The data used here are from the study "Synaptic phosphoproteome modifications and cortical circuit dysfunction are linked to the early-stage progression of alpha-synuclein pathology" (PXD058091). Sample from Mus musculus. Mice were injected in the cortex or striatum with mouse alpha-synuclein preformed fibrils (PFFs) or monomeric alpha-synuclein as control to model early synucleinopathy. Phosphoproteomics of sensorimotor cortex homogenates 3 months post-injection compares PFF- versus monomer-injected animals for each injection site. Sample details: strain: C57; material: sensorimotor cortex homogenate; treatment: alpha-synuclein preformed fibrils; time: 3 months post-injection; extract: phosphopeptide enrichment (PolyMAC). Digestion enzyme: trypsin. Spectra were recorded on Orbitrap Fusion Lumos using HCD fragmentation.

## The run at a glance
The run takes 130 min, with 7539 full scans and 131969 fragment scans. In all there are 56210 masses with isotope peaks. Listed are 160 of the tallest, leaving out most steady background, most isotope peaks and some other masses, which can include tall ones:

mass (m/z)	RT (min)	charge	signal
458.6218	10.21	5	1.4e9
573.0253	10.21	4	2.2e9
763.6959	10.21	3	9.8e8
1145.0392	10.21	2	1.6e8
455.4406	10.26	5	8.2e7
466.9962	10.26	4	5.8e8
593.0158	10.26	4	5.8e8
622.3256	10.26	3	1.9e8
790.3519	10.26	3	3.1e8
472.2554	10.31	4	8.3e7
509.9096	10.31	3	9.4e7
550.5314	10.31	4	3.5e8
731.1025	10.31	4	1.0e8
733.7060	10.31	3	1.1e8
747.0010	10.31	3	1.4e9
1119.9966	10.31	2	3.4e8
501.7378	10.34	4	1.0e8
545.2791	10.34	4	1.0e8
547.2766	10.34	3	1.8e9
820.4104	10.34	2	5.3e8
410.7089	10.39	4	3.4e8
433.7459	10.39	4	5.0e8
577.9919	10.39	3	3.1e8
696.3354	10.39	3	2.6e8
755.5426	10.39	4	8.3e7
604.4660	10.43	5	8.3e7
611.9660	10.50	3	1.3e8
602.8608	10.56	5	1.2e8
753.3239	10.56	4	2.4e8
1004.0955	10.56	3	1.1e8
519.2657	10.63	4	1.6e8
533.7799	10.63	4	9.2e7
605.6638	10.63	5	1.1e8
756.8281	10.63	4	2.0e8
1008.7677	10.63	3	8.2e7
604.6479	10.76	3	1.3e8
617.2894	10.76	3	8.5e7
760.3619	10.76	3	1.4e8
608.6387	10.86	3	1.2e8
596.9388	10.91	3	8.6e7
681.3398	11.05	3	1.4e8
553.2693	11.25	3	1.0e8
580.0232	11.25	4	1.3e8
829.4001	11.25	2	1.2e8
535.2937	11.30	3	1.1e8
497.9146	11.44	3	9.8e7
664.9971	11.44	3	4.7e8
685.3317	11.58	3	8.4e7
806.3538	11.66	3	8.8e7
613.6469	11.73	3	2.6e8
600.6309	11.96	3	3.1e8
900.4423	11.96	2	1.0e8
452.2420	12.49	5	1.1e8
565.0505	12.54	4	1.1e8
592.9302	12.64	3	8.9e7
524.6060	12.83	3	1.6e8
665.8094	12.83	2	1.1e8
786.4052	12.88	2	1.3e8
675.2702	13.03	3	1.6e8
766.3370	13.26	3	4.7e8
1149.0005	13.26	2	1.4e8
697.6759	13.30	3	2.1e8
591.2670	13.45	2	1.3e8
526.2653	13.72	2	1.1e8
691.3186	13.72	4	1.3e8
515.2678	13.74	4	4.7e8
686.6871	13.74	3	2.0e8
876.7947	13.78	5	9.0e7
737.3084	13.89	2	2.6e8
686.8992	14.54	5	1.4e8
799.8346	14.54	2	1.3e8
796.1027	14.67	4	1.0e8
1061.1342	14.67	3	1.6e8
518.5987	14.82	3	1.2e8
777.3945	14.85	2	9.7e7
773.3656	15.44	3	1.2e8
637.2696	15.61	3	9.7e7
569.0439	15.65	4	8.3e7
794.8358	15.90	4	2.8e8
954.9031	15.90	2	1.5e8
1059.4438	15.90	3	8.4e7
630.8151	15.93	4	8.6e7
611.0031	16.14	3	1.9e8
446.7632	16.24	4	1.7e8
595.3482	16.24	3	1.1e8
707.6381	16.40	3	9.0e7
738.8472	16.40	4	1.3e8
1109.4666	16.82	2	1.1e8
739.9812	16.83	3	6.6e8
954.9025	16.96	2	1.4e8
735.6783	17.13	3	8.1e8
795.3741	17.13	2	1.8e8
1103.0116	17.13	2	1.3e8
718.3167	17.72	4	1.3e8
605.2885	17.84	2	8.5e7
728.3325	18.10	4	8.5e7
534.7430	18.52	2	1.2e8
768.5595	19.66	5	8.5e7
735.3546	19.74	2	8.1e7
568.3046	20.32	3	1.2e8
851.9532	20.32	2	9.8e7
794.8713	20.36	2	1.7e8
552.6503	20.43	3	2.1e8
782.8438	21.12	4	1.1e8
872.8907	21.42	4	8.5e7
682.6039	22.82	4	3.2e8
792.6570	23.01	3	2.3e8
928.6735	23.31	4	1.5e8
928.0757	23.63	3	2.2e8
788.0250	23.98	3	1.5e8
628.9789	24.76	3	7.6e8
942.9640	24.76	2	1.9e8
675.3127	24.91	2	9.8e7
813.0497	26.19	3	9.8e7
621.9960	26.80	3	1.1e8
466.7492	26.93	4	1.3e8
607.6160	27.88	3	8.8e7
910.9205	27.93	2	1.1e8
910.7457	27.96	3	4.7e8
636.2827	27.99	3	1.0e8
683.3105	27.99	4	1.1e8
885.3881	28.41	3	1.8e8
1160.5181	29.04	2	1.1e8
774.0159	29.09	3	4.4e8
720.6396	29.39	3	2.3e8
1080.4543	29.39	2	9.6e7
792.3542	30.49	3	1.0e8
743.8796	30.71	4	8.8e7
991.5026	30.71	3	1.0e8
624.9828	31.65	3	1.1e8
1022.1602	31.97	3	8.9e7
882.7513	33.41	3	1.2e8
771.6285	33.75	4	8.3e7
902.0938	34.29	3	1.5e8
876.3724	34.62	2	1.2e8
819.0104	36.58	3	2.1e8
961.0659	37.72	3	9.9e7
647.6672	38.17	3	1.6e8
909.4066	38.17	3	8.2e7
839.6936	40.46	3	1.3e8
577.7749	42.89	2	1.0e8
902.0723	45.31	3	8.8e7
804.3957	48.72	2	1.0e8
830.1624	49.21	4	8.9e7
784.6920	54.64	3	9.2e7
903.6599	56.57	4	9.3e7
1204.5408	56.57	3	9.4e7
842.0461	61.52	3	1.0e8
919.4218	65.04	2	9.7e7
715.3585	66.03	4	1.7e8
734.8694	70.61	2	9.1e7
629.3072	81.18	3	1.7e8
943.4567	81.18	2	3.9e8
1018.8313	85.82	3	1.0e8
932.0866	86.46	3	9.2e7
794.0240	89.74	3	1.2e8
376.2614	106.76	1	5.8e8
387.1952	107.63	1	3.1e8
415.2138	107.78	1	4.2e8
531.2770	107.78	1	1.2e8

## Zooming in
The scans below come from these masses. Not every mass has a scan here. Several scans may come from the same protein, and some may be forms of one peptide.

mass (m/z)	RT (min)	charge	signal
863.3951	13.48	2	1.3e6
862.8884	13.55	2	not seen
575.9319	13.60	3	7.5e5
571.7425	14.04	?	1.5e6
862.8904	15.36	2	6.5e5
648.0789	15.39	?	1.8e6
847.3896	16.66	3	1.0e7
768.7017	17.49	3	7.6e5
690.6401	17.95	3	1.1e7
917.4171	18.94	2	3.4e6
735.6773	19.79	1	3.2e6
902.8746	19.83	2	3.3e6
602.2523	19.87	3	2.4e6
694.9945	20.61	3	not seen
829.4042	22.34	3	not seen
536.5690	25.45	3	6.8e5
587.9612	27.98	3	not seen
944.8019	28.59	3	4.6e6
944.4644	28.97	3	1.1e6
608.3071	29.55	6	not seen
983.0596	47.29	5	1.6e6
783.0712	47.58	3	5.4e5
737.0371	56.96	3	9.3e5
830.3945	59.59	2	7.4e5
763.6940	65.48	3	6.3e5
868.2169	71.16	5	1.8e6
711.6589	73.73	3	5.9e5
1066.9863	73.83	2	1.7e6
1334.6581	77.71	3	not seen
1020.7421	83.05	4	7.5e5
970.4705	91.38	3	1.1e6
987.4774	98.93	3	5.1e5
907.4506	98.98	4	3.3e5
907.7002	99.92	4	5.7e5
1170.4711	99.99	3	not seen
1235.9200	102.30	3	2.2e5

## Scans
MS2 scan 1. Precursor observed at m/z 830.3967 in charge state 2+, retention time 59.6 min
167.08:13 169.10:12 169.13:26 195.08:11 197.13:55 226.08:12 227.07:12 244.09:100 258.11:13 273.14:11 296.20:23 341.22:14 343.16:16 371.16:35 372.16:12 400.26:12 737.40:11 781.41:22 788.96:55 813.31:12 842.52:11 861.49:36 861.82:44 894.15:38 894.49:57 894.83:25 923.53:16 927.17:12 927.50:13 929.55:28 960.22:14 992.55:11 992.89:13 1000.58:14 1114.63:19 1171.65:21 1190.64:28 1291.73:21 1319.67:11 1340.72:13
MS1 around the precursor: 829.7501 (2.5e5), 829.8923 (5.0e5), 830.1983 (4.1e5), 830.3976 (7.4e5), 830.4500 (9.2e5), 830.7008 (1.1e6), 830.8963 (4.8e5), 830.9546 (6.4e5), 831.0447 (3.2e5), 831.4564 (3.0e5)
Putative peptide: S[Phospho]YSAGNASQLELLAR
Match confidence: 60%
Not ruled out: SYS[Phospho]AGNASQLELLAR, 15%; SY[Phospho]SAGNASQLELLAR, 15%
Source protein: KN motif and ankyrin repeat domains 1 (Kank1, E9Q238)
Peak labels, taking the likeliest candidate: 781.41 = precursor-H3PO4^2 | 842.52 = y7 | 929.55 = y8 | 1000.58 = y9 | 1114.63 = y10 | 1171.65 = y11

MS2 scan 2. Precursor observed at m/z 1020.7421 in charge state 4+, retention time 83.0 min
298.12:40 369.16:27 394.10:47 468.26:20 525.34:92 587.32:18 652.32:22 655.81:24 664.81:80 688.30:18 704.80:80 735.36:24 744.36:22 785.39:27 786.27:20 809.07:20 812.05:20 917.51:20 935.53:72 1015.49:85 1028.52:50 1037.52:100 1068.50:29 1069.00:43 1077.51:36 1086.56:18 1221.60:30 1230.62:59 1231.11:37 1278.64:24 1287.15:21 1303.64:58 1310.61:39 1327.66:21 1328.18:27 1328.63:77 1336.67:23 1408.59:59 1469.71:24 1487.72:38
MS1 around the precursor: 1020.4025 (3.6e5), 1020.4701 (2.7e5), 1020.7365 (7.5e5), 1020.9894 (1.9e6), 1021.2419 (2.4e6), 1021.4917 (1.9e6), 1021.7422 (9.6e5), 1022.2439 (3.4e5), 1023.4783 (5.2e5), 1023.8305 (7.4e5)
Putative peptide: IPQEPRPSPEGDPSPPPPPTPMSALVPDT[Phospho]PPDT[Phospho]PPALK
Match confidence: 60%
Not ruled out: none of these, 40%
Source protein: MAP7 domain-containing protein 1 (Map7d1, A2AJI0), if the peptide is right
Peak labels: 394.10 = int. PDT[Phospho] | 525.34 = y5 | 587.32 = int. PPPPPT | 652.32 = b12^2 | 655.81 = y12-H3PO4^2 | 704.80 = y12^2 | 735.36 = b14-H2O^2 | 744.36 = b14^2 | 917.51 = y9-H3PO4 | 1015.49 = y9 | 1028.52 = b20-H2O^2 | 1037.52 = b20^2 | 1221.60 = b24-H2O^2 | 1278.64 = b25-NH3^2 | 1287.15 = b25^2 | 1303.64 = b12 | 1310.61 = y12-H3PO4 | 1328.18 = b26-NH3^2 | 1336.67 = b26^2 | 1408.59 = y12 | 1469.71 = b14-H2O | 1487.72 = b14

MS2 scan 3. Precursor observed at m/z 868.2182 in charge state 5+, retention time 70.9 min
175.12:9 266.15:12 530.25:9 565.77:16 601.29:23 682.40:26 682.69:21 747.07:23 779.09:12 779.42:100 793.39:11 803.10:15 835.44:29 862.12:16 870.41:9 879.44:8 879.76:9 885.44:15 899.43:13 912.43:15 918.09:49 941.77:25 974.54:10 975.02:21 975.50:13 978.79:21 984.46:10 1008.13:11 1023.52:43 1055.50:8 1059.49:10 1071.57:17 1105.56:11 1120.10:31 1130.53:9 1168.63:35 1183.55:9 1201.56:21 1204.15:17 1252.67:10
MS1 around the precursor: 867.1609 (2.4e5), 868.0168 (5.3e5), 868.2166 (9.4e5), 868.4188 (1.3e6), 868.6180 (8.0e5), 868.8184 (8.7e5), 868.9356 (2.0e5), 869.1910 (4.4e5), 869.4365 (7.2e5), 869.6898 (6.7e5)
Putative peptide: AASEELDTIEAALAQAGSTEDGC[Carbamidomethyl]PPPHSS[Phospho]PSLRPKPTSQPR as its M+1 isotope
Match confidence: 90%
Peak labels: 175.12 = y1 | 601.29 = b6 | 682.40 = y12^2 | 682.69 = y18^3 | 793.39 = y21^3 | 912.43 = b9-H2O | 918.09 = y25^3 | 941.77 = y26^3 | 974.54 = y18-H3PO4^2 | 984.46 = y27^3 | 1008.13 = y28^3 | 1023.52 = y18^2 | 1059.49 = b10 | 1130.53 = b11 | 1183.55 = b12-H2O | 1201.56 = b12

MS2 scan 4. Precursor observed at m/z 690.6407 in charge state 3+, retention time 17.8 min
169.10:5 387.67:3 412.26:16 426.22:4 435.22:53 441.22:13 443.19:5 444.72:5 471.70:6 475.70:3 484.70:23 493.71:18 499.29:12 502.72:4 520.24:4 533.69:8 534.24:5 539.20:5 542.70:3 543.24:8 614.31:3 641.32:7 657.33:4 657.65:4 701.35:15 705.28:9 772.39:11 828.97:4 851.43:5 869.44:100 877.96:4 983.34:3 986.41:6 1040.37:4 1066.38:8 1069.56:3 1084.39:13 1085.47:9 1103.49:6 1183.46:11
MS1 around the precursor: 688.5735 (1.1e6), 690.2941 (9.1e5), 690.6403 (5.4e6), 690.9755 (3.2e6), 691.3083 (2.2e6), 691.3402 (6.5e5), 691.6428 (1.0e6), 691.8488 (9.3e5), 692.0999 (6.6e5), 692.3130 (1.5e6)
Putative peptide: RS[Phospho]SQPS[Phospho]PTTVPASDSPPAK
Match confidence: 55%
Not ruled out: RSS[Phospho]QPS[Phospho]PTTVPASDSPPAK, 45%
Source protein: MAP7 domain-containing protein 1 (Map7d1, A2AJI0)
Peak labels, taking the likeliest candidate: 169.10 = int. PA | 412.26 = y4 | 426.22 = y9-H2O^2 | 435.22 = y9^2 | 441.22 = b4-H3PO4 | 499.29 = y5 | 502.72 = b9-H3PO4^2 | 539.20 = b4 | 542.70 = b9-H2O^2 | 614.31 = y6 | 701.35 = y7 | 705.28 = b6-H3PO4 | 772.39 = y8 | 851.43 = y9-H2O | 869.44 = y9 | 983.34 = b8-H2O | 1069.56 = y11 | 1084.39 = b9-H2O | 1103.49 = b10-H3PO4 | 1183.46 = b10-H2O

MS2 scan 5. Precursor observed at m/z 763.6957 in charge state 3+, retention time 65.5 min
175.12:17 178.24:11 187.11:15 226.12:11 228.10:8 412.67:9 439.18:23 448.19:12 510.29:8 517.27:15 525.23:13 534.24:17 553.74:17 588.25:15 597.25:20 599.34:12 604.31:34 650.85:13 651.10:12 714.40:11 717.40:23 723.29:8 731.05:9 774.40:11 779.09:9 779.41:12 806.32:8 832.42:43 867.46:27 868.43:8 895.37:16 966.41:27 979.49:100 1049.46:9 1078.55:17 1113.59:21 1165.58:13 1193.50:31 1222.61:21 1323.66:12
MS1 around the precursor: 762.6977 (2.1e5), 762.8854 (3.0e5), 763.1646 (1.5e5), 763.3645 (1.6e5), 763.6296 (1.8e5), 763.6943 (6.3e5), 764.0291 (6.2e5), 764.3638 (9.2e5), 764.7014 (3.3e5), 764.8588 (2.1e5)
Putative peptide: RGT[Phospho]GGVDTAATGSVFDISNLDR
Match confidence: 98%
Source protein: Creatine kinase U-type, mitochondrial (Ckmt1, P30275)
Peak labels: 175.12 = y1 | 187.11 = int. SV | 412.67 = b8^2 | 439.18 = b9-H2O^2 | 448.19 = b9^2 | 517.27 = y4 | 525.23 = b11-H2O^2 | 534.24 = b11^2 | 553.74 = b12-H2O^2 | 597.25 = b13-H2O^2 | 604.31 = y5 | 717.40 = y6 | 723.29 = b7 | 731.05 = precursor-H3PO4^3 | 806.32 = b8-H2O | 832.42 = y7 | 868.43 = b10-H3PO4 | 895.37 = b9 | 966.41 = b10 | 979.49 = y8 | 1049.46 = b11-H2O | 1078.55 = y9 | 1165.58 = y10 | 1193.50 = b13-H2O | 1222.61 = y11 | 1323.66 = y12

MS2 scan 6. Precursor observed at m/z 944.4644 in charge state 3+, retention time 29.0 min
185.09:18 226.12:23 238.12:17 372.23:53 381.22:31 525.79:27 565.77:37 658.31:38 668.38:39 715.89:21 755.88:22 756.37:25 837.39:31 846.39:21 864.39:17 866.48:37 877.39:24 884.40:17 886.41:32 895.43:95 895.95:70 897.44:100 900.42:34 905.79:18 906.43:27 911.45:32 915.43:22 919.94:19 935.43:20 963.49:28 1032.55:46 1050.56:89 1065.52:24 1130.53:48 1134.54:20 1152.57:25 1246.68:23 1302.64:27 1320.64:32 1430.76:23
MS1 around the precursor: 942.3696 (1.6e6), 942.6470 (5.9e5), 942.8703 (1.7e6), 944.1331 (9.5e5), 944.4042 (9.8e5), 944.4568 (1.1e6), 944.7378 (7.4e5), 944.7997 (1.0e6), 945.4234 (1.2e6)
Putative peptide: AAEEKEPAAPASPAPS[Phospho]PVPSPTPAQPQK as its M+1 isotope
Match confidence: 45%
Not ruled out: AAEEKEPAAPASPAPSPVPS[Phospho]PTPAQPQK as its M+1 isotope, 30%; AAEEKEPAAPAS[Phospho]PAPSPVPSPTPAQPQK as its M+1 isotope, 15%
Source protein: MAP7 domain-containing protein 1 (Map7d1, A2AJI0)
Peak labels, taking the likeliest candidate: 185.09 = int. SP | 226.12 = int. QP | 372.23 = y3 | 381.22 = int. PVPS | 525.79 = y10^2 | 658.31 = b6 | 668.38 = y6 | 755.88 = y14^2 | 756.37 = y14^2 M+1 | 866.48 = y8 | 897.44 = b9 | 911.45 = precursor-H3PO4^3 | 1032.55 = y10-H2O | 1050.56 = y10 | 1065.52 = b11 | 1130.53 = b23^2 | 1134.54 = b12-H2O | 1152.57 = b12 | 1246.68 = y12 | 1302.64 = b14-H2O | 1320.64 = b14

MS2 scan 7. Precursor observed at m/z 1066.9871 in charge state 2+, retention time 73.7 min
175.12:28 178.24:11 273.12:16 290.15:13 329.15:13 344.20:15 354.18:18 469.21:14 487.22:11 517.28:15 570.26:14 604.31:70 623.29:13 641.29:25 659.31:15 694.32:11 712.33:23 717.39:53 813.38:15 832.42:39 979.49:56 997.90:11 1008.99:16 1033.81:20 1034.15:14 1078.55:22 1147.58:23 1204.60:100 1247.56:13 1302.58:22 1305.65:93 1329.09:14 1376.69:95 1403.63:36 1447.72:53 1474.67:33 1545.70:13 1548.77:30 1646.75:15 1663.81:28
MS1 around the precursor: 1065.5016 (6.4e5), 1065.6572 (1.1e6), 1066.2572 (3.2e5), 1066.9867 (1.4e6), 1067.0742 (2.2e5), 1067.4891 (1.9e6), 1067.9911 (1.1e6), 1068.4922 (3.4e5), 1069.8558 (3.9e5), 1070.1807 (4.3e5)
Compared with scan 5, this peptide measures about 156.11 Da lighter. Shared peaks include scan 5's y1, y4, y5, y6, y7, y8 and y9.
Putative peptide: GTGGVDTAATGS[Phospho]VFDISNLDR
Match confidence: 99%
Source protein: Creatine kinase U-type, mitochondrial (Ckmt1, P30275)
Peak labels: 175.12 = y1 | 273.12 = b4 | 290.15 = y2 | 329.15 = int. GGVD | 354.18 = b5-H2O | 469.21 = b6-H2O | 487.22 = b6 | 517.28 = y4 | 570.26 = b7-H2O | 604.31 = y5 | 623.29 = y10^2 | 641.29 = b8-H2O | 659.31 = b8 | 712.33 = b9-H2O | 717.39 = y6 | 813.38 = b10-H2O | 832.42 = y7 | 979.49 = y8 | 1078.55 = y9 | 1147.58 = y10-H3PO4 | 1204.60 = y11-H3PO4 | 1302.58 = y11 | 1305.65 = y12-H3PO4 | 1376.69 = y13-H3PO4 | 1403.63 = y12 | 1447.72 = y14-H3PO4 | 1474.67 = y13 | 1545.70 = y14 | 1548.77 = y15-H3PO4 | 1646.75 = y15 | 1663.81 = y16-H3PO4

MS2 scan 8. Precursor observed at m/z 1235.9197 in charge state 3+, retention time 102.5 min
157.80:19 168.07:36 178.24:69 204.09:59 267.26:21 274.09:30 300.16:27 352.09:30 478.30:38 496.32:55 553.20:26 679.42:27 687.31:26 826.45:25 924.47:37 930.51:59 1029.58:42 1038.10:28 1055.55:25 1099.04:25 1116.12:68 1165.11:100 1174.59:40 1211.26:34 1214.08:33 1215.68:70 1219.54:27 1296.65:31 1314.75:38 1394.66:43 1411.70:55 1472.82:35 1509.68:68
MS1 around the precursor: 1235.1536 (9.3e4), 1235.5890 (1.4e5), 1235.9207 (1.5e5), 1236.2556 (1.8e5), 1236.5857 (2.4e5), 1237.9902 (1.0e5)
Putative peptide: T[Phospho]GSESSRPNTALLDPSS[Phospho]PEFSAVVSVGDWLQAIK
Match confidence: 20%
Not ruled out: TGSES[Phospho]SRPNTALLDPSS[Phospho]PEFSAVVSVGDWLQAIK, 10%; TGSESS[Phospho]RPNTALLDPSS[Phospho]PEFSAVVSVGDWLQAIK, 10%; TGS[Phospho]ESSRPNTALLDPSS[Phospho]PEFSAVVSVGDWLQAIK, 10%; none of these, 50%
Source protein: Ephrin type-A receptor 4 (Epha4, Q03137), if the peptide is right
Peak labels, taking the likeliest candidate: 352.09 = int. PSS[Phospho] | 687.31 = b7-H3PO4 | 930.51 = y8 | 1029.58 = y9 | 1099.04 = y20^2 | 1215.68 = y11 | 1296.65 = b13-H3PO4 | 1314.75 = y12 | 1411.70 = b14-H3PO4 | 1472.82 = y14 | 1509.68 = b14

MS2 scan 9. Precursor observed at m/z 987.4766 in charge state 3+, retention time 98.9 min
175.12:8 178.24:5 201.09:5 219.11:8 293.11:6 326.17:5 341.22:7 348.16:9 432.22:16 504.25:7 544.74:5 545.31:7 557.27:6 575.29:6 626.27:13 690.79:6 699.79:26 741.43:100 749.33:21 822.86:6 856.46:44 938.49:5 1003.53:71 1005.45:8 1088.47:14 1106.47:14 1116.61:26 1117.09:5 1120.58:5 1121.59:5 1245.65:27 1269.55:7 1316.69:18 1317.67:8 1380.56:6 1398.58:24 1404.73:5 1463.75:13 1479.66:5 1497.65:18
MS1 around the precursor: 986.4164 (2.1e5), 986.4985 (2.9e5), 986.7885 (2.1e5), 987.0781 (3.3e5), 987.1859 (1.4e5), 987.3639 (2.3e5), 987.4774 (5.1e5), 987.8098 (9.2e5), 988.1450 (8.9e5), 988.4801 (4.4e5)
Putative peptide: TVGM[Oxidation]VAGDEETYEVFAELFDPVIQER
Match confidence: 99%
Source protein: Creatine kinase U-type, mitochondrial (Ckmt1, P30275)
Peak labels: 175.12 = y1 | 201.09 = int. AE | 219.11 = int. FA | 293.11 = int. YE | 341.22 = int. VIQ | 348.16 = int. FAE | 432.22 = y3 | 504.25 = b5 | 545.31 = y4 | 557.27 = b6-H2O | 575.29 = b6 | 741.43 = y6 | 856.46 = y7 | 1003.53 = y8 | 1088.47 = b11-H2O | 1106.47 = b11 | 1116.61 = y9 | 1245.65 = y10 | 1269.55 = b12 | 1316.69 = y11 | 1380.56 = b13-H2O | 1398.58 = b13 | 1463.75 = y12 | 1479.66 = b14-H2O | 1497.65 = b14

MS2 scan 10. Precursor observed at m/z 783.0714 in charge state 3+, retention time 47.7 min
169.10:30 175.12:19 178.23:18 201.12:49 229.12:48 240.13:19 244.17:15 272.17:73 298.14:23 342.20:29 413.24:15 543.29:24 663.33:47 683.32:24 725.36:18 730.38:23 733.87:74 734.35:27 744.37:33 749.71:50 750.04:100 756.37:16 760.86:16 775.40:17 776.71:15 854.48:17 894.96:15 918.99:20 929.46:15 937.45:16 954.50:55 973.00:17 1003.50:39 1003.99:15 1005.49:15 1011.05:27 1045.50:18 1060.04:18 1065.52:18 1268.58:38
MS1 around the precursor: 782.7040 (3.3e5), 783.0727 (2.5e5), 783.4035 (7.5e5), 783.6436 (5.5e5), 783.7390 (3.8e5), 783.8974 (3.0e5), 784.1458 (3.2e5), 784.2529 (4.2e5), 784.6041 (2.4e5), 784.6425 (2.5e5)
Putative peptide: DLLAEQQPHHLTTTVPLT[Phospho]PR
Match confidence: 85%
Not ruled out: none of these, 15%
Source protein: Endonuclease/exonuclease/phosphatase family domain-containing protein 1 (Eepd1, Q3TGW2)
Peak labels: 175.12 = y1 | 201.12 = a2 | 229.12 = b2 | 272.17 = y2 | 342.20 = b3 | 413.24 = b4 | 663.33 = y5 | 733.87 = b13-H2O^2 | 775.40 = y13^2 | 854.48 = y15-H3PO4^2 | 894.96 = y15-NH3^2 | 918.99 = y16-H3PO4^2 | 954.50 = y17-H3PO4^2 | 1003.50 = y17^2 | 1011.05 = y18-H3PO4^2 | 1060.04 = y18^2

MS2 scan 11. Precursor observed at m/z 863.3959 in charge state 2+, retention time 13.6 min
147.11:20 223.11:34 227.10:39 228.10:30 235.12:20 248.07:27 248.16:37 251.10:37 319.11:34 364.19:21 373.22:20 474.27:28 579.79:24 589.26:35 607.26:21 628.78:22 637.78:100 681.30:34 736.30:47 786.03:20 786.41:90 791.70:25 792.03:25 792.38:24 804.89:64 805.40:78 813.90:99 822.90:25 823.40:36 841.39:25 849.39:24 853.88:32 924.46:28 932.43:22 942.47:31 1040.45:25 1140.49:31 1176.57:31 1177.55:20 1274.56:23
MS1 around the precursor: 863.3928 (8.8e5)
Putative peptide: SYISPHSS[Phospho]PSQTPTR as its M+1 isotope
Match confidence: 70%
Not ruled out: SYISPHS[Phospho]SPSQTPTR as its M+1 isotope, 25%
Source protein: a variant or close relative of Autophagy-related protein 2 homolog B (Atg2b, Q80XK6)
Peak labels, taking the likeliest candidate: 223.11 = a2 | 235.12 = int. PH | 251.10 = b2 | 364.19 = b3 | 373.22 = y3 | 474.27 = y4 | 589.26 = y10^2 | 628.78 = y11-H2O^2 | 637.78 = y11^2 | 681.30 = y12^2 | 786.41 = y7 | 813.90 = precursor-H3PO4^2 | 841.39 = b8-H3PO4 | 853.88 = precursor-H2O^2 | 942.47 = y9-H3PO4 | 1040.45 = y9 | 1176.57 = y11-H3PO4 | 1274.56 = y11

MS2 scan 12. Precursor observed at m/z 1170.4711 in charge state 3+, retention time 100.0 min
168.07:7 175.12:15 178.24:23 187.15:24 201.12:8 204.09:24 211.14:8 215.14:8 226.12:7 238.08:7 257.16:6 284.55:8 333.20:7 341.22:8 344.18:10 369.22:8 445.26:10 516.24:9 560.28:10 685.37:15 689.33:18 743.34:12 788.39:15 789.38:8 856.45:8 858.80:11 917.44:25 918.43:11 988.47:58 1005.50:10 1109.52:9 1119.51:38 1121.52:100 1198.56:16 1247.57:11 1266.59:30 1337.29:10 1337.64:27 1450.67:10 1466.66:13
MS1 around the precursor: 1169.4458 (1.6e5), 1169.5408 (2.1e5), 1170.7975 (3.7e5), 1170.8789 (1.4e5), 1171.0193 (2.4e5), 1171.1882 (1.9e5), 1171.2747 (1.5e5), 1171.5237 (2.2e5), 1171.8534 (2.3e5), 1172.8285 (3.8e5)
Putative peptide: QQFHS[Phospho]KPADS[Phospho]DSDDDPLEAFMAEVEDQAAR
Match confidence: 35%
Not ruled out: QQFHS[Phospho]KPADSDS[Phospho]DDDPLEAFMAEVEDQAAR, 35%; QQFHSKPADS[Phospho]DS[Phospho]DDDPLEAFMAEVEDQAAR, 20%
Source protein: ATP-dependent RNA helicase DDX42 (Ddx42, Q810A7)
Peak labels, taking the likeliest candidate: 175.12 = y1 | 445.26 = y4 | 560.28 = y5 | 689.33 = y6 | 788.39 = y7 | 917.44 = y8 | 988.47 = y9 | 1119.51 = y10 | 1266.59 = y11 | 1337.64 = y12 | 1466.66 = y13

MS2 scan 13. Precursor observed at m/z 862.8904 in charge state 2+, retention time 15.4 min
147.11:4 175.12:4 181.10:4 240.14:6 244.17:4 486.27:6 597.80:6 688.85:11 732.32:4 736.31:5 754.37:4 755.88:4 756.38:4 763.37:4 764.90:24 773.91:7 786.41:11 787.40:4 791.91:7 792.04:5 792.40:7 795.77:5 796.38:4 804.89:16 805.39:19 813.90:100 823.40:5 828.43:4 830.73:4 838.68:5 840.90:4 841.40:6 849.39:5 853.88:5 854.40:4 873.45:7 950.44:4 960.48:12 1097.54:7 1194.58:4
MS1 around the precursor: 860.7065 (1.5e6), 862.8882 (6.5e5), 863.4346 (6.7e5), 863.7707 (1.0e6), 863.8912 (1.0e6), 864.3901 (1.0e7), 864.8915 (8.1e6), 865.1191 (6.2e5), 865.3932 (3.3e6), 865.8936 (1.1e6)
Putative peptide: SYIS[Phospho]PHSSPSQTPTR
Match confidence: 90%
Not ruled out: S[Phospho]YISPHSSPSQTPTR, 10%
Source protein: a variant or close relative of Autophagy-related protein 2 homolog B (Atg2b, Q80XK6)
Peak labels, taking the likeliest candidate: 175.12 = y1 | 597.80 = y11^2 | 688.85 = y13-H3PO4^2 | 754.37 = b7-H3PO4 | 786.41 = y7 | 813.90 = precursor-H3PO4^2 | 841.40 = b8-H3PO4 | 853.88 = precursor-H2O^2 | 873.45 = y8 | 960.48 = y9 | 1097.54 = y10 | 1194.58 = y11

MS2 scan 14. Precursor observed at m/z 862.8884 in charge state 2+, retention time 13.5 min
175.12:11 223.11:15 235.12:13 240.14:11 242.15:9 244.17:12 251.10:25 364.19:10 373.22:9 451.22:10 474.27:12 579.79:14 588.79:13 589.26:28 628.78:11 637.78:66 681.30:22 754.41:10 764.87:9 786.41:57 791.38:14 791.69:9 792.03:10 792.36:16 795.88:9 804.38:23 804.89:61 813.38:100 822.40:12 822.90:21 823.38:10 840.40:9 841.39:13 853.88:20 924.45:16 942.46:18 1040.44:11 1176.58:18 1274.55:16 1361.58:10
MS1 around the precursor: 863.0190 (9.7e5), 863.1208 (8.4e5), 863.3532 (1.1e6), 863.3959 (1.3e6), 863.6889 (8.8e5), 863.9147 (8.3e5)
Putative peptide: SYISPHSS[Phospho]PSQTPTR
Match confidence: 80%
Not ruled out: SYISPHS[Phospho]SPSQTPTR, 15%
Source protein: a variant or close relative of Autophagy-related protein 2 homolog B (Atg2b, Q80XK6)
Peak labels, taking the likeliest candidate: 175.12 = y1 | 223.11 = a2 | 235.12 = int. PH | 251.10 = b2 | 364.19 = b3 | 373.22 = y3 | 451.22 = b4 | 474.27 = y4 | 588.79 = y11-H3PO4^2 | 589.26 = y10^2 | 628.78 = y11-H2O^2 | 637.78 = y11^2 | 681.30 = y12^2 | 786.41 = y7 | 841.39 = b8-H3PO4 | 853.88 = precursor-H2O^2 | 942.46 = y9-H3PO4 | 1040.44 = y9 | 1176.58 = y11-H3PO4 | 1274.55 = y11 | 1361.58 = y12

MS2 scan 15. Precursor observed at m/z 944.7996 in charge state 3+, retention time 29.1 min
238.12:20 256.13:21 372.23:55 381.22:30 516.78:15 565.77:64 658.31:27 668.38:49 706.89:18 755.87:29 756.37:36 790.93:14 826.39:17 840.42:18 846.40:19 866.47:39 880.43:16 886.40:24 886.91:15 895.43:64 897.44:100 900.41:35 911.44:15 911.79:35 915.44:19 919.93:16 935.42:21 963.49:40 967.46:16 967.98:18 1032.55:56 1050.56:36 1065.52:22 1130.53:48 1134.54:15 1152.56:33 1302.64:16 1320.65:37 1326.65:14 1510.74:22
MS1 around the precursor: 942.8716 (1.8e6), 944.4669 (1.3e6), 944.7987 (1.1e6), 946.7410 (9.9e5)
Putative peptide: AAEEKEPAAPASPAPSPVPS[Phospho]PTPAQPQK as its M+2 isotope
Match confidence: 85%
Not ruled out: none of these, 15%
Source protein: MAP7 domain-containing protein 1 (Map7d1, A2AJI0)
Peak labels: 256.13 = b5-H2O^2 | 372.23 = y3 | 381.22 = int. PSPV | 516.78 = y10-H3PO4^2 | 565.77 = y10^2 | 658.31 = b6 | 668.38 = y6 | 706.89 = y14-H3PO4^2 | 755.87 = y14^2 | 756.37 = y14^2 M+1 | 790.93 = y16-H3PO4^2 | 826.39 = b8 | 866.47 = y8 | 897.44 = b9 | 1032.55 = y10-H3PO4 | 1065.52 = b11 | 1130.53 = y10 | 1134.54 = b12-H2O | 1152.56 = b12 | 1302.64 = b14-H2O | 1320.65 = b14 | 1326.65 = y12 | 1510.74 = y14

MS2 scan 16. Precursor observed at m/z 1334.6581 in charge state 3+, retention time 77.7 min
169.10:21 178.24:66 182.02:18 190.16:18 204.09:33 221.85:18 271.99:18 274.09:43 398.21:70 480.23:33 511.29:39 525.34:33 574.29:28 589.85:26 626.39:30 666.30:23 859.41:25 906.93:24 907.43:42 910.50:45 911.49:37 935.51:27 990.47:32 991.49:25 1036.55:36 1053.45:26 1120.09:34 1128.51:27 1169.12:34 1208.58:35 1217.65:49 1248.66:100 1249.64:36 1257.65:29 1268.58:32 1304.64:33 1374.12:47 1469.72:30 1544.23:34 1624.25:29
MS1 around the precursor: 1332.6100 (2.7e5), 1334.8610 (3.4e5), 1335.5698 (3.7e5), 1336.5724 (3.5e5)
Putative peptide: IPQEPRPS[Phospho]PEGDPSPPPPPTPMSALVPDTPPDTPPALK as its M+2 isotope
Match confidence: 50%
Not ruled out: IPQEPRPSPEGDPS[Phospho]PPPPPTPMSALVPDTPPDTPPALK as its M+2 isotope, 10%; none of these, 40%
Source protein: MAP7 domain-containing protein 1 (Map7d1, A2AJI0), if the peptide is right
Peak labels, taking the likeliest candidate: 525.34 = y5 | 626.39 = y6 | 1120.09 = y22^2 | 1248.66 = y12 | 1268.58 = b11 | 1469.72 = b14-H3PO4

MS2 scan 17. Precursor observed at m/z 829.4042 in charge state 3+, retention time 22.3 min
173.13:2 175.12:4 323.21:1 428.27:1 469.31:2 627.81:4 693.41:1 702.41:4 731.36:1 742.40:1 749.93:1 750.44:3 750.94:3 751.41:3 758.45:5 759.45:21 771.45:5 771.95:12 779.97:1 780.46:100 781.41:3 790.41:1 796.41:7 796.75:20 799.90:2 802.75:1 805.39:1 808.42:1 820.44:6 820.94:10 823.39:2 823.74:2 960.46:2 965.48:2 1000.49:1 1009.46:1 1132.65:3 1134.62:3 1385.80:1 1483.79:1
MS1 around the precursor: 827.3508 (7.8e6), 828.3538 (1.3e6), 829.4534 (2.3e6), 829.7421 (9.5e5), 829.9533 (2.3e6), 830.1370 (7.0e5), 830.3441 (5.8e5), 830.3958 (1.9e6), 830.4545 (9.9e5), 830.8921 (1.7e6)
Putative peptide: RDHFGFPPEKPWGPRDFDER as its M+1 isotope
Match confidence: 55%
Not ruled out: MRGSPAPSSASSSASDLSRSPAHSR, 15%; none of these, 30%
Source protein: SR-related and CTD-associated factor 8 (Scaf8, Q6DID3), if the peptide is right
Peak labels, taking the likeliest candidate: 175.12 = y1 | 823.39 = precursor-NH3^3 | 960.46 = b16^2 | 965.48 = y16^2

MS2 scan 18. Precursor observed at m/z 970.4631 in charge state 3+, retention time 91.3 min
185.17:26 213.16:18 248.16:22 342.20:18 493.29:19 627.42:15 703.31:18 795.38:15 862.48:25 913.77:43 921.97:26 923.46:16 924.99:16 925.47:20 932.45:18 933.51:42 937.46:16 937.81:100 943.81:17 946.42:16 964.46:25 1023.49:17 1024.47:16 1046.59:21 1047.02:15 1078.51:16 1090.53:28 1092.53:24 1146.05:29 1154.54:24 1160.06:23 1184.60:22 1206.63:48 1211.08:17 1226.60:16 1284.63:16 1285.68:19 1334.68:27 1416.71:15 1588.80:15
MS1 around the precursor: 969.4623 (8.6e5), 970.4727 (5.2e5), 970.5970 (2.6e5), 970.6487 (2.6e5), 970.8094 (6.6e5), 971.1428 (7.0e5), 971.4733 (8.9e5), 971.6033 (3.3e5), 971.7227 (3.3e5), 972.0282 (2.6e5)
Putative peptide: AVPRS[Phospho]PEEDGKDTLQC[Carbamidomethyl]IAEMLQITK
Match confidence: 90%
Source protein: Phosphatidylinositide phosphatase SAC2 (Inpp5f, Q8CDA1)
Peak labels: 248.16 = y2 | 493.29 = b5-H3PO4 | 862.48 = y7 | 913.77 = y23^3 | 924.99 = y16^2 | 933.51 = y8 | 937.81 = precursor-H3PO4^3 | 946.42 = b8 | 964.46 = precursor-H2O^3 | 1024.47 = b18^2 | 1046.59 = y9 | 1047.02 = y18^2 | 1160.06 = y20^2 | 1206.63 = y10 | 1334.68 = y11

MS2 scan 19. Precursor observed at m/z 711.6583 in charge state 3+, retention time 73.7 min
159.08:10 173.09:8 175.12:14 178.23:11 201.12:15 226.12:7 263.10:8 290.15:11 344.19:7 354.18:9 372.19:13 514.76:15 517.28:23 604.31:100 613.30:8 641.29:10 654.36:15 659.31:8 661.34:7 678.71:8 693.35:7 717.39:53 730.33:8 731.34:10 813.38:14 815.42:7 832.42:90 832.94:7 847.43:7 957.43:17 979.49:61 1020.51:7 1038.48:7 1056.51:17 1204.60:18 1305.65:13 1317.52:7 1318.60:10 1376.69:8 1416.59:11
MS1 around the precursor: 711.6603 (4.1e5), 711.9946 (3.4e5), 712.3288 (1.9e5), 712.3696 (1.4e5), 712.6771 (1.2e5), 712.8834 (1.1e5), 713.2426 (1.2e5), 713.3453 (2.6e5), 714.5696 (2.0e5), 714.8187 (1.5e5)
Same neutral mass as scan 7, in a different charge state and at about the same time. The peaks in common include scan 7's b8, y1, y2, y4, y5, y6, y7 and y8.
Putative peptide: GTGGVDTAATGS[Phospho]VFDISNLDR
Match confidence: 90%
Not ruled out: GTGGVDTAAT[Phospho]GSVFDISNLDR, 5%
Source protein: Creatine kinase U-type, mitochondrial (Ckmt1, P30275)
Peak labels, taking the likeliest candidate: 159.08 = b2 | 173.09 = int. TA | 175.12 = y1 | 201.12 = int. IS | 263.10 = int. FD | 290.15 = y2 | 344.19 = a5 | 354.18 = b5-H2O | 372.19 = b5 | 517.28 = y4 | 604.31 = y5 | 641.29 = b8-H2O | 659.31 = b8 | 717.39 = y6 | 730.33 = b9 | 813.38 = b10-H2O | 832.42 = y7 | 957.43 = b12-H3PO4 | 979.49 = y8 | 1038.48 = y20^2 | 1056.51 = b13-H3PO4 | 1204.60 = y11-H3PO4 | 1305.65 = y12-H3PO4 | 1318.60 = b15-H3PO4 | 1376.69 = y13-H3PO4 | 1416.59 = b15

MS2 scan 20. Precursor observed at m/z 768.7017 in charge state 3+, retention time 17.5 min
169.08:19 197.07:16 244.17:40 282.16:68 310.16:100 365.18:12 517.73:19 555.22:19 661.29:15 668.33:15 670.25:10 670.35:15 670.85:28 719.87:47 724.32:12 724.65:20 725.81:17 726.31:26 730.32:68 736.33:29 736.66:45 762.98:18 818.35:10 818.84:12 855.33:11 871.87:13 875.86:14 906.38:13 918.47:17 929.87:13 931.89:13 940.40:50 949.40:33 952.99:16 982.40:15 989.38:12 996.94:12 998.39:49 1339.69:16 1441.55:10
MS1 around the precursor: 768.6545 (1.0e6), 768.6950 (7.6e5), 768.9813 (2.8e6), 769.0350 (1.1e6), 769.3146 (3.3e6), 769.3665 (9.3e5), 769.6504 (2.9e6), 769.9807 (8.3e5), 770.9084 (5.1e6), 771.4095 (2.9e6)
Putative peptide: SSQPS[Phospho]PTTVPASDSPPAKQDVK
Match confidence: 35%
Not ruled out: S[Phospho]SQPSPTTVPASDSPPAKQDVK, 15%; none of these, 50%
Source protein: MAP7 domain-containing protein 1 (Map7d1, A2AJI0), if the peptide is right
Peak labels, taking the likeliest candidate: 670.35 = y13^2 | 719.87 = y14^2 | 1339.69 = y13

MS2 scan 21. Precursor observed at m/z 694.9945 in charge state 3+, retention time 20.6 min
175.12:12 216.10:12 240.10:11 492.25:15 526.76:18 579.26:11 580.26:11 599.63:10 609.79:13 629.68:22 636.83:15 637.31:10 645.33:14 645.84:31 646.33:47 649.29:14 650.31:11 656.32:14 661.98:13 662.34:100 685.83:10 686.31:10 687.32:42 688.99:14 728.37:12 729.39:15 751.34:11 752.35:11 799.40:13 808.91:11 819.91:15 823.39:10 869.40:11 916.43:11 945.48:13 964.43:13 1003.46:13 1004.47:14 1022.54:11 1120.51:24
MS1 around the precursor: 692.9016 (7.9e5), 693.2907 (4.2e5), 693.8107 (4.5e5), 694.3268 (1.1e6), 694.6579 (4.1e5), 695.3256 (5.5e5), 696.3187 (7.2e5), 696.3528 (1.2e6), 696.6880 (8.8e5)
Putative peptide: GLES[Phospho]PLKKS[Phospho]PSADSIHTR
Match confidence: 90%
Source protein: Phosphatidylinositide phosphatase SAC2 (Inpp5f, Q8CDA1)
Peak labels: 175.12 = y1 | 492.25 = y9^2 | 526.76 = y10-H3PO4^2 | 662.34 = precursor-H3PO4^3 | 688.99 = precursor-H2O^3 | 728.37 = y6 | 799.40 = y7 | 808.91 = y14^2 | 1004.47 = y17-H2O^2

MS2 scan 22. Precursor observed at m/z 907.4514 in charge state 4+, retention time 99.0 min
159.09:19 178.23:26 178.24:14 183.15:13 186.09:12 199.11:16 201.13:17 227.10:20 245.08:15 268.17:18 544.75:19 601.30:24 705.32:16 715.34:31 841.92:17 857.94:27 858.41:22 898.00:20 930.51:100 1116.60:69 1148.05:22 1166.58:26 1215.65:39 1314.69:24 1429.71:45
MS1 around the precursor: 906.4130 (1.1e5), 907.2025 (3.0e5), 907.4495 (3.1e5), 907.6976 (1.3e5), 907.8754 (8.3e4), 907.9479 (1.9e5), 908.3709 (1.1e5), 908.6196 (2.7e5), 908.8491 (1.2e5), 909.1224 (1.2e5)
Putative peptide: TGSESSRPNTALLDPSS[Phospho]PEFSAVVSVGDWLQAIK as its M+1 isotope
Match confidence: 65%
Not ruled out: TGSESSRPNTALLDPSSPEFS[Phospho]AVVSVGDWLQAIK as its M+1 isotope, 10%; TGSESSRPNTALLDPS[Phospho]SPEFSAVVSVGDWLQAIK as its M+1 isotope, 10%
Source protein: Ephrin type-A receptor 4 (Epha4, Q03137)
Peak labels, taking the likeliest candidate: 159.09 = imm(W) | 199.11 = int. PE-CO | 227.10 = int. PE | 544.75 = b11^2 | 601.30 = b12^2 | 705.32 = b7 | 715.34 = b14^2 | 841.92 = b17-H3PO4^2 | 930.51 = y8 | 1116.60 = y10 | 1148.05 = y21-NH3^2 | 1215.65 = y11 | 1314.69 = b13 | 1429.71 = b14

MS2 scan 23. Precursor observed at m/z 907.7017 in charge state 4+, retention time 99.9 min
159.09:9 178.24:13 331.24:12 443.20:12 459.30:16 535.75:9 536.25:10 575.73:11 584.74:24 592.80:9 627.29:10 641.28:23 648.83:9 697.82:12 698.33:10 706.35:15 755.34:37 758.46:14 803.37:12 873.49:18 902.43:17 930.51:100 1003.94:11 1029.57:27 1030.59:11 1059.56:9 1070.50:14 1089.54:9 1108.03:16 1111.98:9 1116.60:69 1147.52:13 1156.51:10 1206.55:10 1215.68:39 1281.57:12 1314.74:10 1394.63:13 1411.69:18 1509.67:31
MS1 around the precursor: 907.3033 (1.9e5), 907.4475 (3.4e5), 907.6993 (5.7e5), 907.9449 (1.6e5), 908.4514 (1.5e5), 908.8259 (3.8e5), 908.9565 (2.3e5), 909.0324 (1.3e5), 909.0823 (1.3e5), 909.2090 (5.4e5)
Putative peptide: TGS[Phospho]ESSRPNTALLDPSSPEFSAVVSVGDWLQAIK as its M+2 isotope
Match confidence: 25%
Not ruled out: TGSES[Phospho]SRPNTALLDPSSPEFSAVVSVGDWLQAIK as its M+2 isotope, 25%; TGSESS[Phospho]RPNTALLDPSSPEFSAVVSVGDWLQAIK as its M+2 isotope, 20%; T[Phospho]GSESSRPNTALLDPSSPEFSAVVSVGDWLQAIK as its M+2 isotope, 10%; none of these, 20%
Source protein: Ephrin type-A receptor 4 (Epha4, Q03137)
Peak labels, taking the likeliest candidate: 159.09 = imm(W) | 331.24 = y3 | 459.30 = y4 | 535.75 = b11-H3PO4^2 | 575.73 = b11-H2O^2 | 584.74 = b11^2 | 641.28 = b12^2 | 648.83 = b13-H3PO4^2 | 697.82 = b13^2 | 706.35 = b14-H3PO4^2 | 755.34 = b14^2 | 758.46 = y6 | 873.49 = y7 | 930.51 = y8 | 1003.94 = b19^2 | 1029.57 = y9 | 1070.50 = b11-H3PO4 | 1111.98 = b21-H2O^2 | 1116.60 = y10 | 1147.52 = b22-H2O^2 | 1156.51 = b22^2 | 1215.68 = y11 | 1281.57 = b12 | 1314.74 = y12 | 1394.63 = b13 | 1411.69 = b14-H3PO4 | 1509.67 = b14

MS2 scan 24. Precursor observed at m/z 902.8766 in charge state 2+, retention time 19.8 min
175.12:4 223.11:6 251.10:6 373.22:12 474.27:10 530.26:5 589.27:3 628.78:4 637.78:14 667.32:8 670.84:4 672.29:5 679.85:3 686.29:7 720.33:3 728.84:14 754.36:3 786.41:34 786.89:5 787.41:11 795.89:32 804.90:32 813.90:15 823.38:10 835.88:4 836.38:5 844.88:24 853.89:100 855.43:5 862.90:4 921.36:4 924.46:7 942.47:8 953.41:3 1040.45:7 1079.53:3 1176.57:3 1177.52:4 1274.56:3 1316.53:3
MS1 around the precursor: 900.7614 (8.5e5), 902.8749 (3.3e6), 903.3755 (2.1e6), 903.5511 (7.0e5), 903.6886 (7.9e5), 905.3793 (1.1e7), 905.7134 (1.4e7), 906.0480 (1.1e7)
Against scan 13, the neutral mass is about 79.97 Da heavier. Shared peaks include scan 13's y1 and y7. Moved by the same mass, divided by the ion's charge: that scan's y8 to 953.41, y9 to 1040.45, y10 to 1177.52, y11 to 1274.56, y11^2 to 637.78.
Putative peptide: SYIS[Phospho]PHSS[Phospho]PSQTPTR
Match confidence: 99%
Source protein: a variant or close relative of Autophagy-related protein 2 homolog B (Atg2b, Q80XK6)
Peak labels: 175.12 = y1 | 223.11 = a2 | 251.10 = b2 | 373.22 = y3 | 474.27 = y4 | 530.26 = b5-H3PO4 | 628.78 = y11-H2O^2 | 637.78 = y11^2 | 667.32 = b6-H3PO4 | 672.29 = y12-H3PO4^2 | 728.84 = y13-H3PO4^2 | 754.36 = b7-H3PO4 | 786.41 = y7 | 853.89 = precursor-H3PO4^2 | 855.43 = y8-H3PO4 | 942.47 = y9-H3PO4 | 953.41 = y8 | 1040.45 = y9 | 1079.53 = y10-H3PO4 | 1176.57 = y11-H3PO4 | 1177.52 = y10 | 1274.56 = y11

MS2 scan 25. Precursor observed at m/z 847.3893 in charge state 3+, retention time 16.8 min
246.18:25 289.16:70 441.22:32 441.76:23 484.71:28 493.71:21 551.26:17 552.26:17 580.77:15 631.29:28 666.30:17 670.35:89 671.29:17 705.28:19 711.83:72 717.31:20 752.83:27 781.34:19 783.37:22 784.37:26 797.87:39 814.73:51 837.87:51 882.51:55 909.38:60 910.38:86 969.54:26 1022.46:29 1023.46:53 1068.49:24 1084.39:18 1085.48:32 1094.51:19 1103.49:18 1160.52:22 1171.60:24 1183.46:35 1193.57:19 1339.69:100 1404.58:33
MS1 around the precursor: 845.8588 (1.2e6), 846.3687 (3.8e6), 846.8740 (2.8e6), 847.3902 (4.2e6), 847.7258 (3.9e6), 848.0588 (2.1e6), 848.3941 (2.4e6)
Putative peptide: RSS[Phospho]QPS[Phospho]PTTVPASDSPPAKQDVK
Match confidence: 45%
Not ruled out: RS[Phospho]SQPS[Phospho]PTTVPASDSPPAKQDVK, 40%; none of these, 15%
Source protein: MAP7 domain-containing protein 1 (Map7d1, A2AJI0)
Peak labels, taking the likeliest candidate: 246.18 = y2 | 441.22 = b4-H3PO4 | 441.76 = y8^2 | 670.35 = y13^2 | 705.28 = b6-H3PO4 | 814.73 = precursor-H3PO4^3 | 882.51 = y8 | 969.54 = y9 | 1084.39 = b9-H2O | 1103.49 = b10-H3PO4 | 1171.60 = y11 | 1183.46 = b10-H2O | 1339.69 = y13

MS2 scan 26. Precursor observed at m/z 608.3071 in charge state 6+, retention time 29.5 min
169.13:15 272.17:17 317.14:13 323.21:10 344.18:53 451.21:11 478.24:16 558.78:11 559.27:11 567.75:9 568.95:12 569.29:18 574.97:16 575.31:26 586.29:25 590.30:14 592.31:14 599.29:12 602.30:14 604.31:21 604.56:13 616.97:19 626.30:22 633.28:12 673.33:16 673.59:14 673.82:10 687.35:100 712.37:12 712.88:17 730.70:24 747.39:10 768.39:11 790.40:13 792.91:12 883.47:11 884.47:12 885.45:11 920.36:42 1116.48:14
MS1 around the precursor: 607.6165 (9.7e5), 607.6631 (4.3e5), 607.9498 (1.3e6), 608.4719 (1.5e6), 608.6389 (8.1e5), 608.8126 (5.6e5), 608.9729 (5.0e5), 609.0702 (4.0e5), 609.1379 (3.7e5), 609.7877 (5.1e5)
Putative peptide: ARPSSPSTTWHRPASPC[Carbamidomethyl]PSPGPGHALPPKPPS[Phospho]PR
Match confidence: 60%
Not ruled out: none of these, 40%
Source protein: MAP7 domain-containing protein 1 (Map7d1, A2AJI0), if the peptide is right
Peak labels: 272.17 = y2 | 317.14 = y5^2 | 478.24 = y8^2 | 590.30 = y17^3 | 626.30 = b17^3 | 633.28 = y5 | 792.91 = y15^2 | 885.45 = b9

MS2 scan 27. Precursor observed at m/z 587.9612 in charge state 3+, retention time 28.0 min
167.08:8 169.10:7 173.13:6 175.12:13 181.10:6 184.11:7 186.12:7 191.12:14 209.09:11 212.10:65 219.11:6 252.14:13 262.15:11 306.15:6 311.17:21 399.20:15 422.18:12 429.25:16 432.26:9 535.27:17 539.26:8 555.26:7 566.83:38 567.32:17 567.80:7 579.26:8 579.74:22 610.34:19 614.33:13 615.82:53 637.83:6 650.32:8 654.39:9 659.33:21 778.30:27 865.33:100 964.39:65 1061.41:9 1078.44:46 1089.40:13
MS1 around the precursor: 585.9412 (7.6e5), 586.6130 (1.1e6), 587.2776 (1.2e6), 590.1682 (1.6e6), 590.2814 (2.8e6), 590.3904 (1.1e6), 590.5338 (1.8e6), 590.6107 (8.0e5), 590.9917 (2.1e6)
Putative peptide: EPAFSPALQS[Phospho]PKPQGK
Match confidence: 90%
Source protein: Isoform 3 of Echinoderm microtubule-associated protein-like 1 (Eml1, Q05BC3-3)
Peak labels: 186.12 = y2-H2O | 209.09 = b2-H2O | 429.25 = y4 | 566.83 = y11-H3PO4^2 | 610.34 = y12-H3PO4^2 | 615.82 = y11^2 | 650.32 = y12-H2O^2 | 654.39 = y6 | 659.33 = y12^2

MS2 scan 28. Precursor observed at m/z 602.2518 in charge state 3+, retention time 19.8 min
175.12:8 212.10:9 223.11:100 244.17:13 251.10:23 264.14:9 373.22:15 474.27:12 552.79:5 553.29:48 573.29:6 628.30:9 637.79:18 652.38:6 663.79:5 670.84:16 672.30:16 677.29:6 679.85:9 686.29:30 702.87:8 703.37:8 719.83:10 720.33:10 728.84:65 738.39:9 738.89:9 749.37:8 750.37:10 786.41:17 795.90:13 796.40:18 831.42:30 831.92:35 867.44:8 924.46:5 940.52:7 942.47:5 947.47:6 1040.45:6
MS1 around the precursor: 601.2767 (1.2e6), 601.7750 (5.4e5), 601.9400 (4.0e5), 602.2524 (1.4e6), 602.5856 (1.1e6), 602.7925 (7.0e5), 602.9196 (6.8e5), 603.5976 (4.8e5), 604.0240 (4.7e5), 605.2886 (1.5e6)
Same neutral mass as scan 24, at another charge and at about the same time. Recurring here: scan 24's b2, y1, y3, y4, y7, y9 and y11^2.
Putative peptide: SYIS[Phospho]PHSS[Phospho]PSQTPTR
Match confidence: 85%
Not ruled out: SYIS[Phospho]PHS[Phospho]SPSQTPTR, 10%
Source protein: a variant or close relative of Autophagy-related protein 2 homolog B (Atg2b, Q80XK6)
Peak labels, taking the likeliest candidate: 175.12 = y1 | 223.11 = a2 | 251.10 = b2 | 373.22 = y3 | 474.27 = y4 | 637.79 = y11^2 | 672.30 = y12-H3PO4^2 | 728.84 = y13-H3PO4^2 | 786.41 = y7 | 942.47 = y9-H3PO4 | 1040.45 = y9

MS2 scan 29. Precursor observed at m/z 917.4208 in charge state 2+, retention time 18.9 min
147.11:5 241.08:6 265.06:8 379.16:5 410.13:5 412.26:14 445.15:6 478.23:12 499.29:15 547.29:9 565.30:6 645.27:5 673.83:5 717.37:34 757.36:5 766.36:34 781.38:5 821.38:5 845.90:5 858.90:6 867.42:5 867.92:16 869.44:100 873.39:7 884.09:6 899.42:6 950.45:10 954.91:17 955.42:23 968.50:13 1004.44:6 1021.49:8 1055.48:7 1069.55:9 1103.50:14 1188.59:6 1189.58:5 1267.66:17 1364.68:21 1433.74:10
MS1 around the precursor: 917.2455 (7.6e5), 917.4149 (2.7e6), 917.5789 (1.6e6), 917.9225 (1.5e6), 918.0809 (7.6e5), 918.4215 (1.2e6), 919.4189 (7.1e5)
Putative peptide: SSQPS[Phospho]PTTVPASDSPPAK
Match confidence: 90%
Source protein: MAP7 domain-containing protein 1 (Map7d1, A2AJI0)
Peak labels: 147.11 = y1 | 265.06 = int. PS[Phospho] | 412.26 = y4 | 499.29 = y5 | 717.37 = y15-H3PO4^2 | 757.36 = y15-H2O^2 | 766.36 = y15^2 | 821.38 = y16-H2O^2 | 867.42 = b9-H3PO4 | 869.44 = y9 | 968.50 = y10 | 1267.66 = y13 | 1433.74 = y15-H3PO4

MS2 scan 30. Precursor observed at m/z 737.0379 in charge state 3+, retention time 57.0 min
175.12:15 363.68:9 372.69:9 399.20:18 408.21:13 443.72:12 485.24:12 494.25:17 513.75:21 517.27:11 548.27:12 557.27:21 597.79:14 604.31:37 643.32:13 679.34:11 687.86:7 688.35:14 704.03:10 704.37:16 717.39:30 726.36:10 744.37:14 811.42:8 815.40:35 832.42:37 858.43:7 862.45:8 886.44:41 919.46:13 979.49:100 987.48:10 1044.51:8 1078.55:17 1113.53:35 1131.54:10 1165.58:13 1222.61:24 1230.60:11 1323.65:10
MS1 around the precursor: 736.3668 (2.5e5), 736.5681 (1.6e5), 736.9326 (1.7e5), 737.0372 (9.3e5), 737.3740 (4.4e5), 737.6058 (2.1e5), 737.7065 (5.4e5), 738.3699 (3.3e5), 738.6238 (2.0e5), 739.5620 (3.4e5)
Against scan 5, the neutral mass is about 79.97 Da lighter. The peaks in common include scan 5's y5, y6, y7, y8, y9, y10, y11 and y12. Shifted by that mass, divided by the ion's charge: scan 5's b7 to 643.32, b8^2 to 372.69, b9 to 815.40, b9^2 to 408.21, b10 to 886.44.
Putative peptide: RGTGGVDTAATGSVFDISNLDR
Match confidence: 99%
Source protein: Creatine kinase U-type, mitochondrial (Ckmt1, P30275)
Peak labels: 175.12 = y1 | 363.68 = b8-H2O^2 | 372.69 = b8^2 | 399.20 = b9-H2O^2 | 408.21 = b9^2 | 443.72 = b10^2 | 485.24 = b11-H2O^2 | 494.25 = b11^2 | 513.75 = b12-H2O^2 | 517.27 = y4 | 557.27 = b13-H2O^2 | 604.31 = y5 | 643.32 = b7 | 717.39 = y6 | 726.36 = b8-H2O | 744.37 = b8 | 815.40 = b9 | 832.42 = y7 | 886.44 = b10 | 919.46 = y18^2 | 979.49 = y8 | 987.48 = b11 | 1044.51 = b12 | 1078.55 = y9 | 1113.53 = b13-H2O | 1131.54 = b13 | 1165.58 = y10 | 1222.61 = y11 | 1230.60 = b14 | 1323.65 = y12

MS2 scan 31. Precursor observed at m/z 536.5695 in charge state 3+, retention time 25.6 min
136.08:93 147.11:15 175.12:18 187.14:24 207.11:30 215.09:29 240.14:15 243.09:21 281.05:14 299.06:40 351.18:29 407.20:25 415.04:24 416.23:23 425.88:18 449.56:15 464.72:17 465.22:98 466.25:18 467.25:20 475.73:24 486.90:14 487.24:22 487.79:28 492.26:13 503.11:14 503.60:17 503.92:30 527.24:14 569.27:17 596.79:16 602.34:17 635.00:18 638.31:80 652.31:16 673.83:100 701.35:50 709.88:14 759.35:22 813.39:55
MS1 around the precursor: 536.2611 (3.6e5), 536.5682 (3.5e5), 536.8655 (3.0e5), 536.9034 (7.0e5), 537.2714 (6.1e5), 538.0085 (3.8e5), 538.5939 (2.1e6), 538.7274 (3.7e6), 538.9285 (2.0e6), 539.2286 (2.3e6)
Putative peptide: YAT[Phospho]LEHPFHC[Carbamidomethyl]PR
Match confidence: 99%
Source protein: Frizzled-2 (Fzd2, Q9JIP6)
Peak labels: 136.08 = imm(Y) | 175.12 = y1 | 207.11 = a2 | 407.20 = y6^2 | 475.73 = y7^2 | 569.27 = y4 | 596.79 = y9^2 | 638.31 = y10-H3PO4^2 | 673.83 = y11-H3PO4^2 | 813.39 = y6

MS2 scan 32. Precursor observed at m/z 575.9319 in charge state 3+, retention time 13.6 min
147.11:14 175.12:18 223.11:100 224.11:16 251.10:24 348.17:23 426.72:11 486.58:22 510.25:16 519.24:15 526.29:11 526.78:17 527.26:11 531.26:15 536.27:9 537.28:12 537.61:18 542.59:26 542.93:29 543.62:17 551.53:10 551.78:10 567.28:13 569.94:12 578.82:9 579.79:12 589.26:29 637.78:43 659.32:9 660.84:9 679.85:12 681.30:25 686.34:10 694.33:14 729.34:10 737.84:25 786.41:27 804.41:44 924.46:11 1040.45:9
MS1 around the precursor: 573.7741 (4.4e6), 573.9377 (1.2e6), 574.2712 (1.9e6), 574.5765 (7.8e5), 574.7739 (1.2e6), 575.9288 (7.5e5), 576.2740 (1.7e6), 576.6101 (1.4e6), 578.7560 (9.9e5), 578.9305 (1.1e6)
Putative peptide: SYISPHSS[Phospho]PSQTPTR as its M+1 isotope
Match confidence: 80%
Not ruled out: SYISPHS[Phospho]SPSQTPTR as its M+1 isotope, 10%
Source protein: a variant or close relative of Autophagy-related protein 2 homolog B (Atg2b, Q80XK6)
Peak labels, taking the likeliest candidate: 175.12 = y1 | 223.11 = a2 | 251.10 = b2 | 542.93 = precursor-H3PO4^3 | 589.26 = y10^2 | 637.78 = y11^2 | 681.30 = y12^2 | 737.84 = y13^2 | 786.41 = y7 | 1040.45 = y9

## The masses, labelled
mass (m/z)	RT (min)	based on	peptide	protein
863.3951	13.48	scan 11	SYISPHSS[Phospho]PSQTPTR as its M+1 isotope (site uncertain)	a variant or close relative of Atg2b
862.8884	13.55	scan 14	SYISPHSS[Phospho]PSQTPTR (site uncertain)	a variant or close relative of Atg2b
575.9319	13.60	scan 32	SYISPHSS[Phospho]PSQTPTR as its M+1 isotope (site uncertain)	a variant or close relative of Atg2b
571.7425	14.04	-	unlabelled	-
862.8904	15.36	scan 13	SYIS[Phospho]PHSSPSQTPTR (site uncertain)	a variant or close relative of Atg2b
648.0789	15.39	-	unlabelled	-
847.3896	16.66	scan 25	RSS[Phospho]QPS[Phospho]PTTVPASDSPPAKQDVK (site uncertain)	Map7d1
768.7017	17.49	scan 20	SSQPS[Phospho]PTTVPASDSPPAKQDVK (only a guess)	Map7d1, if the peptide is right
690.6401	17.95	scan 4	RS[Phospho]SQPS[Phospho]PTTVPASDSPPAK (site uncertain)	Map7d1
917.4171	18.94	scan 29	SSQPS[Phospho]PTTVPASDSPPAK	Map7d1
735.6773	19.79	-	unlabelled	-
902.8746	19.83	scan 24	SYIS[Phospho]PHSS[Phospho]PSQTPTR	a variant or close relative of Atg2b
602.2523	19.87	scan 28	SYIS[Phospho]PHSS[Phospho]PSQTPTR (site uncertain)	a variant or close relative of Atg2b
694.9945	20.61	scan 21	GLES[Phospho]PLKKS[Phospho]PSADSIHTR	Inpp5f
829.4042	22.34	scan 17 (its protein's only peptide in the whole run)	RDHFGFPPEKPWGPRDFDER as its M+1 isotope (uncertain)	Scaf8, if the peptide is right (rests on one peptide)
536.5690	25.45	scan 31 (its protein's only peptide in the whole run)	YAT[Phospho]LEHPFHC[Carbamidomethyl]PR	Fzd2 (rests on one peptide)
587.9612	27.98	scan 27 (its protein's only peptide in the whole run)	EPAFSPALQS[Phospho]PKPQGK	Eml1 (rests on one peptide)
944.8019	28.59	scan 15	AAEEKEPAAPASPAPSPVPS[Phospho]PTPAQPQK as its M+2 isotope	Map7d1
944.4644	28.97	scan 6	AAEEKEPAAPASPAPS[Phospho]PVPSPTPAQPQK as its M+1 isotope (site uncertain)	Map7d1
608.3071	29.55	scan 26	ARPSSPSTTWHRPASPC[Carbamidomethyl]PSPGPGHALPPKPPS[Phospho]PR (uncertain)	Map7d1, if the peptide is right
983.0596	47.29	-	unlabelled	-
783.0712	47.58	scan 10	DLLAEQQPHHLTTTVPLT[Phospho]PR	Eepd1
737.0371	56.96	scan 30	RGTGGVDTAATGSVFDISNLDR	Ckmt1
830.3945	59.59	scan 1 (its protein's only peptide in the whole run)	S[Phospho]YSAGNASQLELLAR (site uncertain)	Kank1 (rests on one peptide)
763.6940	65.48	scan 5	RGT[Phospho]GGVDTAATGSVFDISNLDR	Ckmt1
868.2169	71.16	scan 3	AASEELDTIEAALAQAGSTEDGC[Carbamidomethyl]PPPHSS[Phospho]PSLRPKPTSQPR as its M+1 isotope	-
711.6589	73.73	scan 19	GTGGVDTAATGS[Phospho]VFDISNLDR (site uncertain)	Ckmt1
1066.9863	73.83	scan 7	GTGGVDTAATGS[Phospho]VFDISNLDR	Ckmt1
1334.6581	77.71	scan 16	IPQEPRPS[Phospho]PEGDPSPPPPPTPMSALVPDTPPDTPPALK as its M+2 isotope (only a guess)	Map7d1, if the peptide is right
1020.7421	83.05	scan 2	IPQEPRPSPEGDPSPPPPPTPMSALVPDT[Phospho]PPDT[Phospho]PPALK (uncertain)	Map7d1, if the peptide is right
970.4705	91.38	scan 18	AVPRS[Phospho]PEEDGKDTLQC[Carbamidomethyl]IAEMLQITK	Inpp5f
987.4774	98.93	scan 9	TVGM[Oxidation]VAGDEETYEVFAELFDPVIQER	Ckmt1
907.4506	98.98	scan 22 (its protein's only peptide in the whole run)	TGSESSRPNTALLDPSS[Phospho]PEFSAVVSVGDWLQAIK as its M+1 isotope (site uncertain)	Epha4 (rests on one peptide)
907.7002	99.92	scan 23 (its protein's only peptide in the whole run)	TGS[Phospho]ESSRPNTALLDPSSPEFSAVVSVGDWLQAIK as its M+2 isotope (site uncertain)	Epha4 (rests on one peptide)
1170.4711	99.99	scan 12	QQFHS[Phospho]KPADS[Phospho]DSDDDPLEAFMAEVEDQAAR (site uncertain)	Ddx42
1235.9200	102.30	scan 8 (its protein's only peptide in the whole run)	T[Phospho]GSESSRPNTALLDPSS[Phospho]PEFSAVVSVGDWLQAIK (only a guess)	Epha4, if the peptide is right (rests on one peptide)

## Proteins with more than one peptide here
- Scans 4, 6, 15, 25 and 29: 4 peptides of MAP7 domain-containing protein 1 (Map7d1, A2AJI0). These scans cover residues 113-135 and 533-560 of its 846 residues. Scans 2, 16, 20 and 26 may belong here too.
- Scans 5, 7, 9, 19 and 30: 3 peptides of Creatine kinase U-type, mitochondrial (Ckmt1, P30275). These scans cover residues 105-130 and 354-375 of its 418 residues.
- Scans 18 and 21: 2 peptides of Phosphatidylinositide phosphatase SAC2 (Inpp5f, Q8CDA1). These scans cover residues 710-734 and 933-950 of its 1132 residues.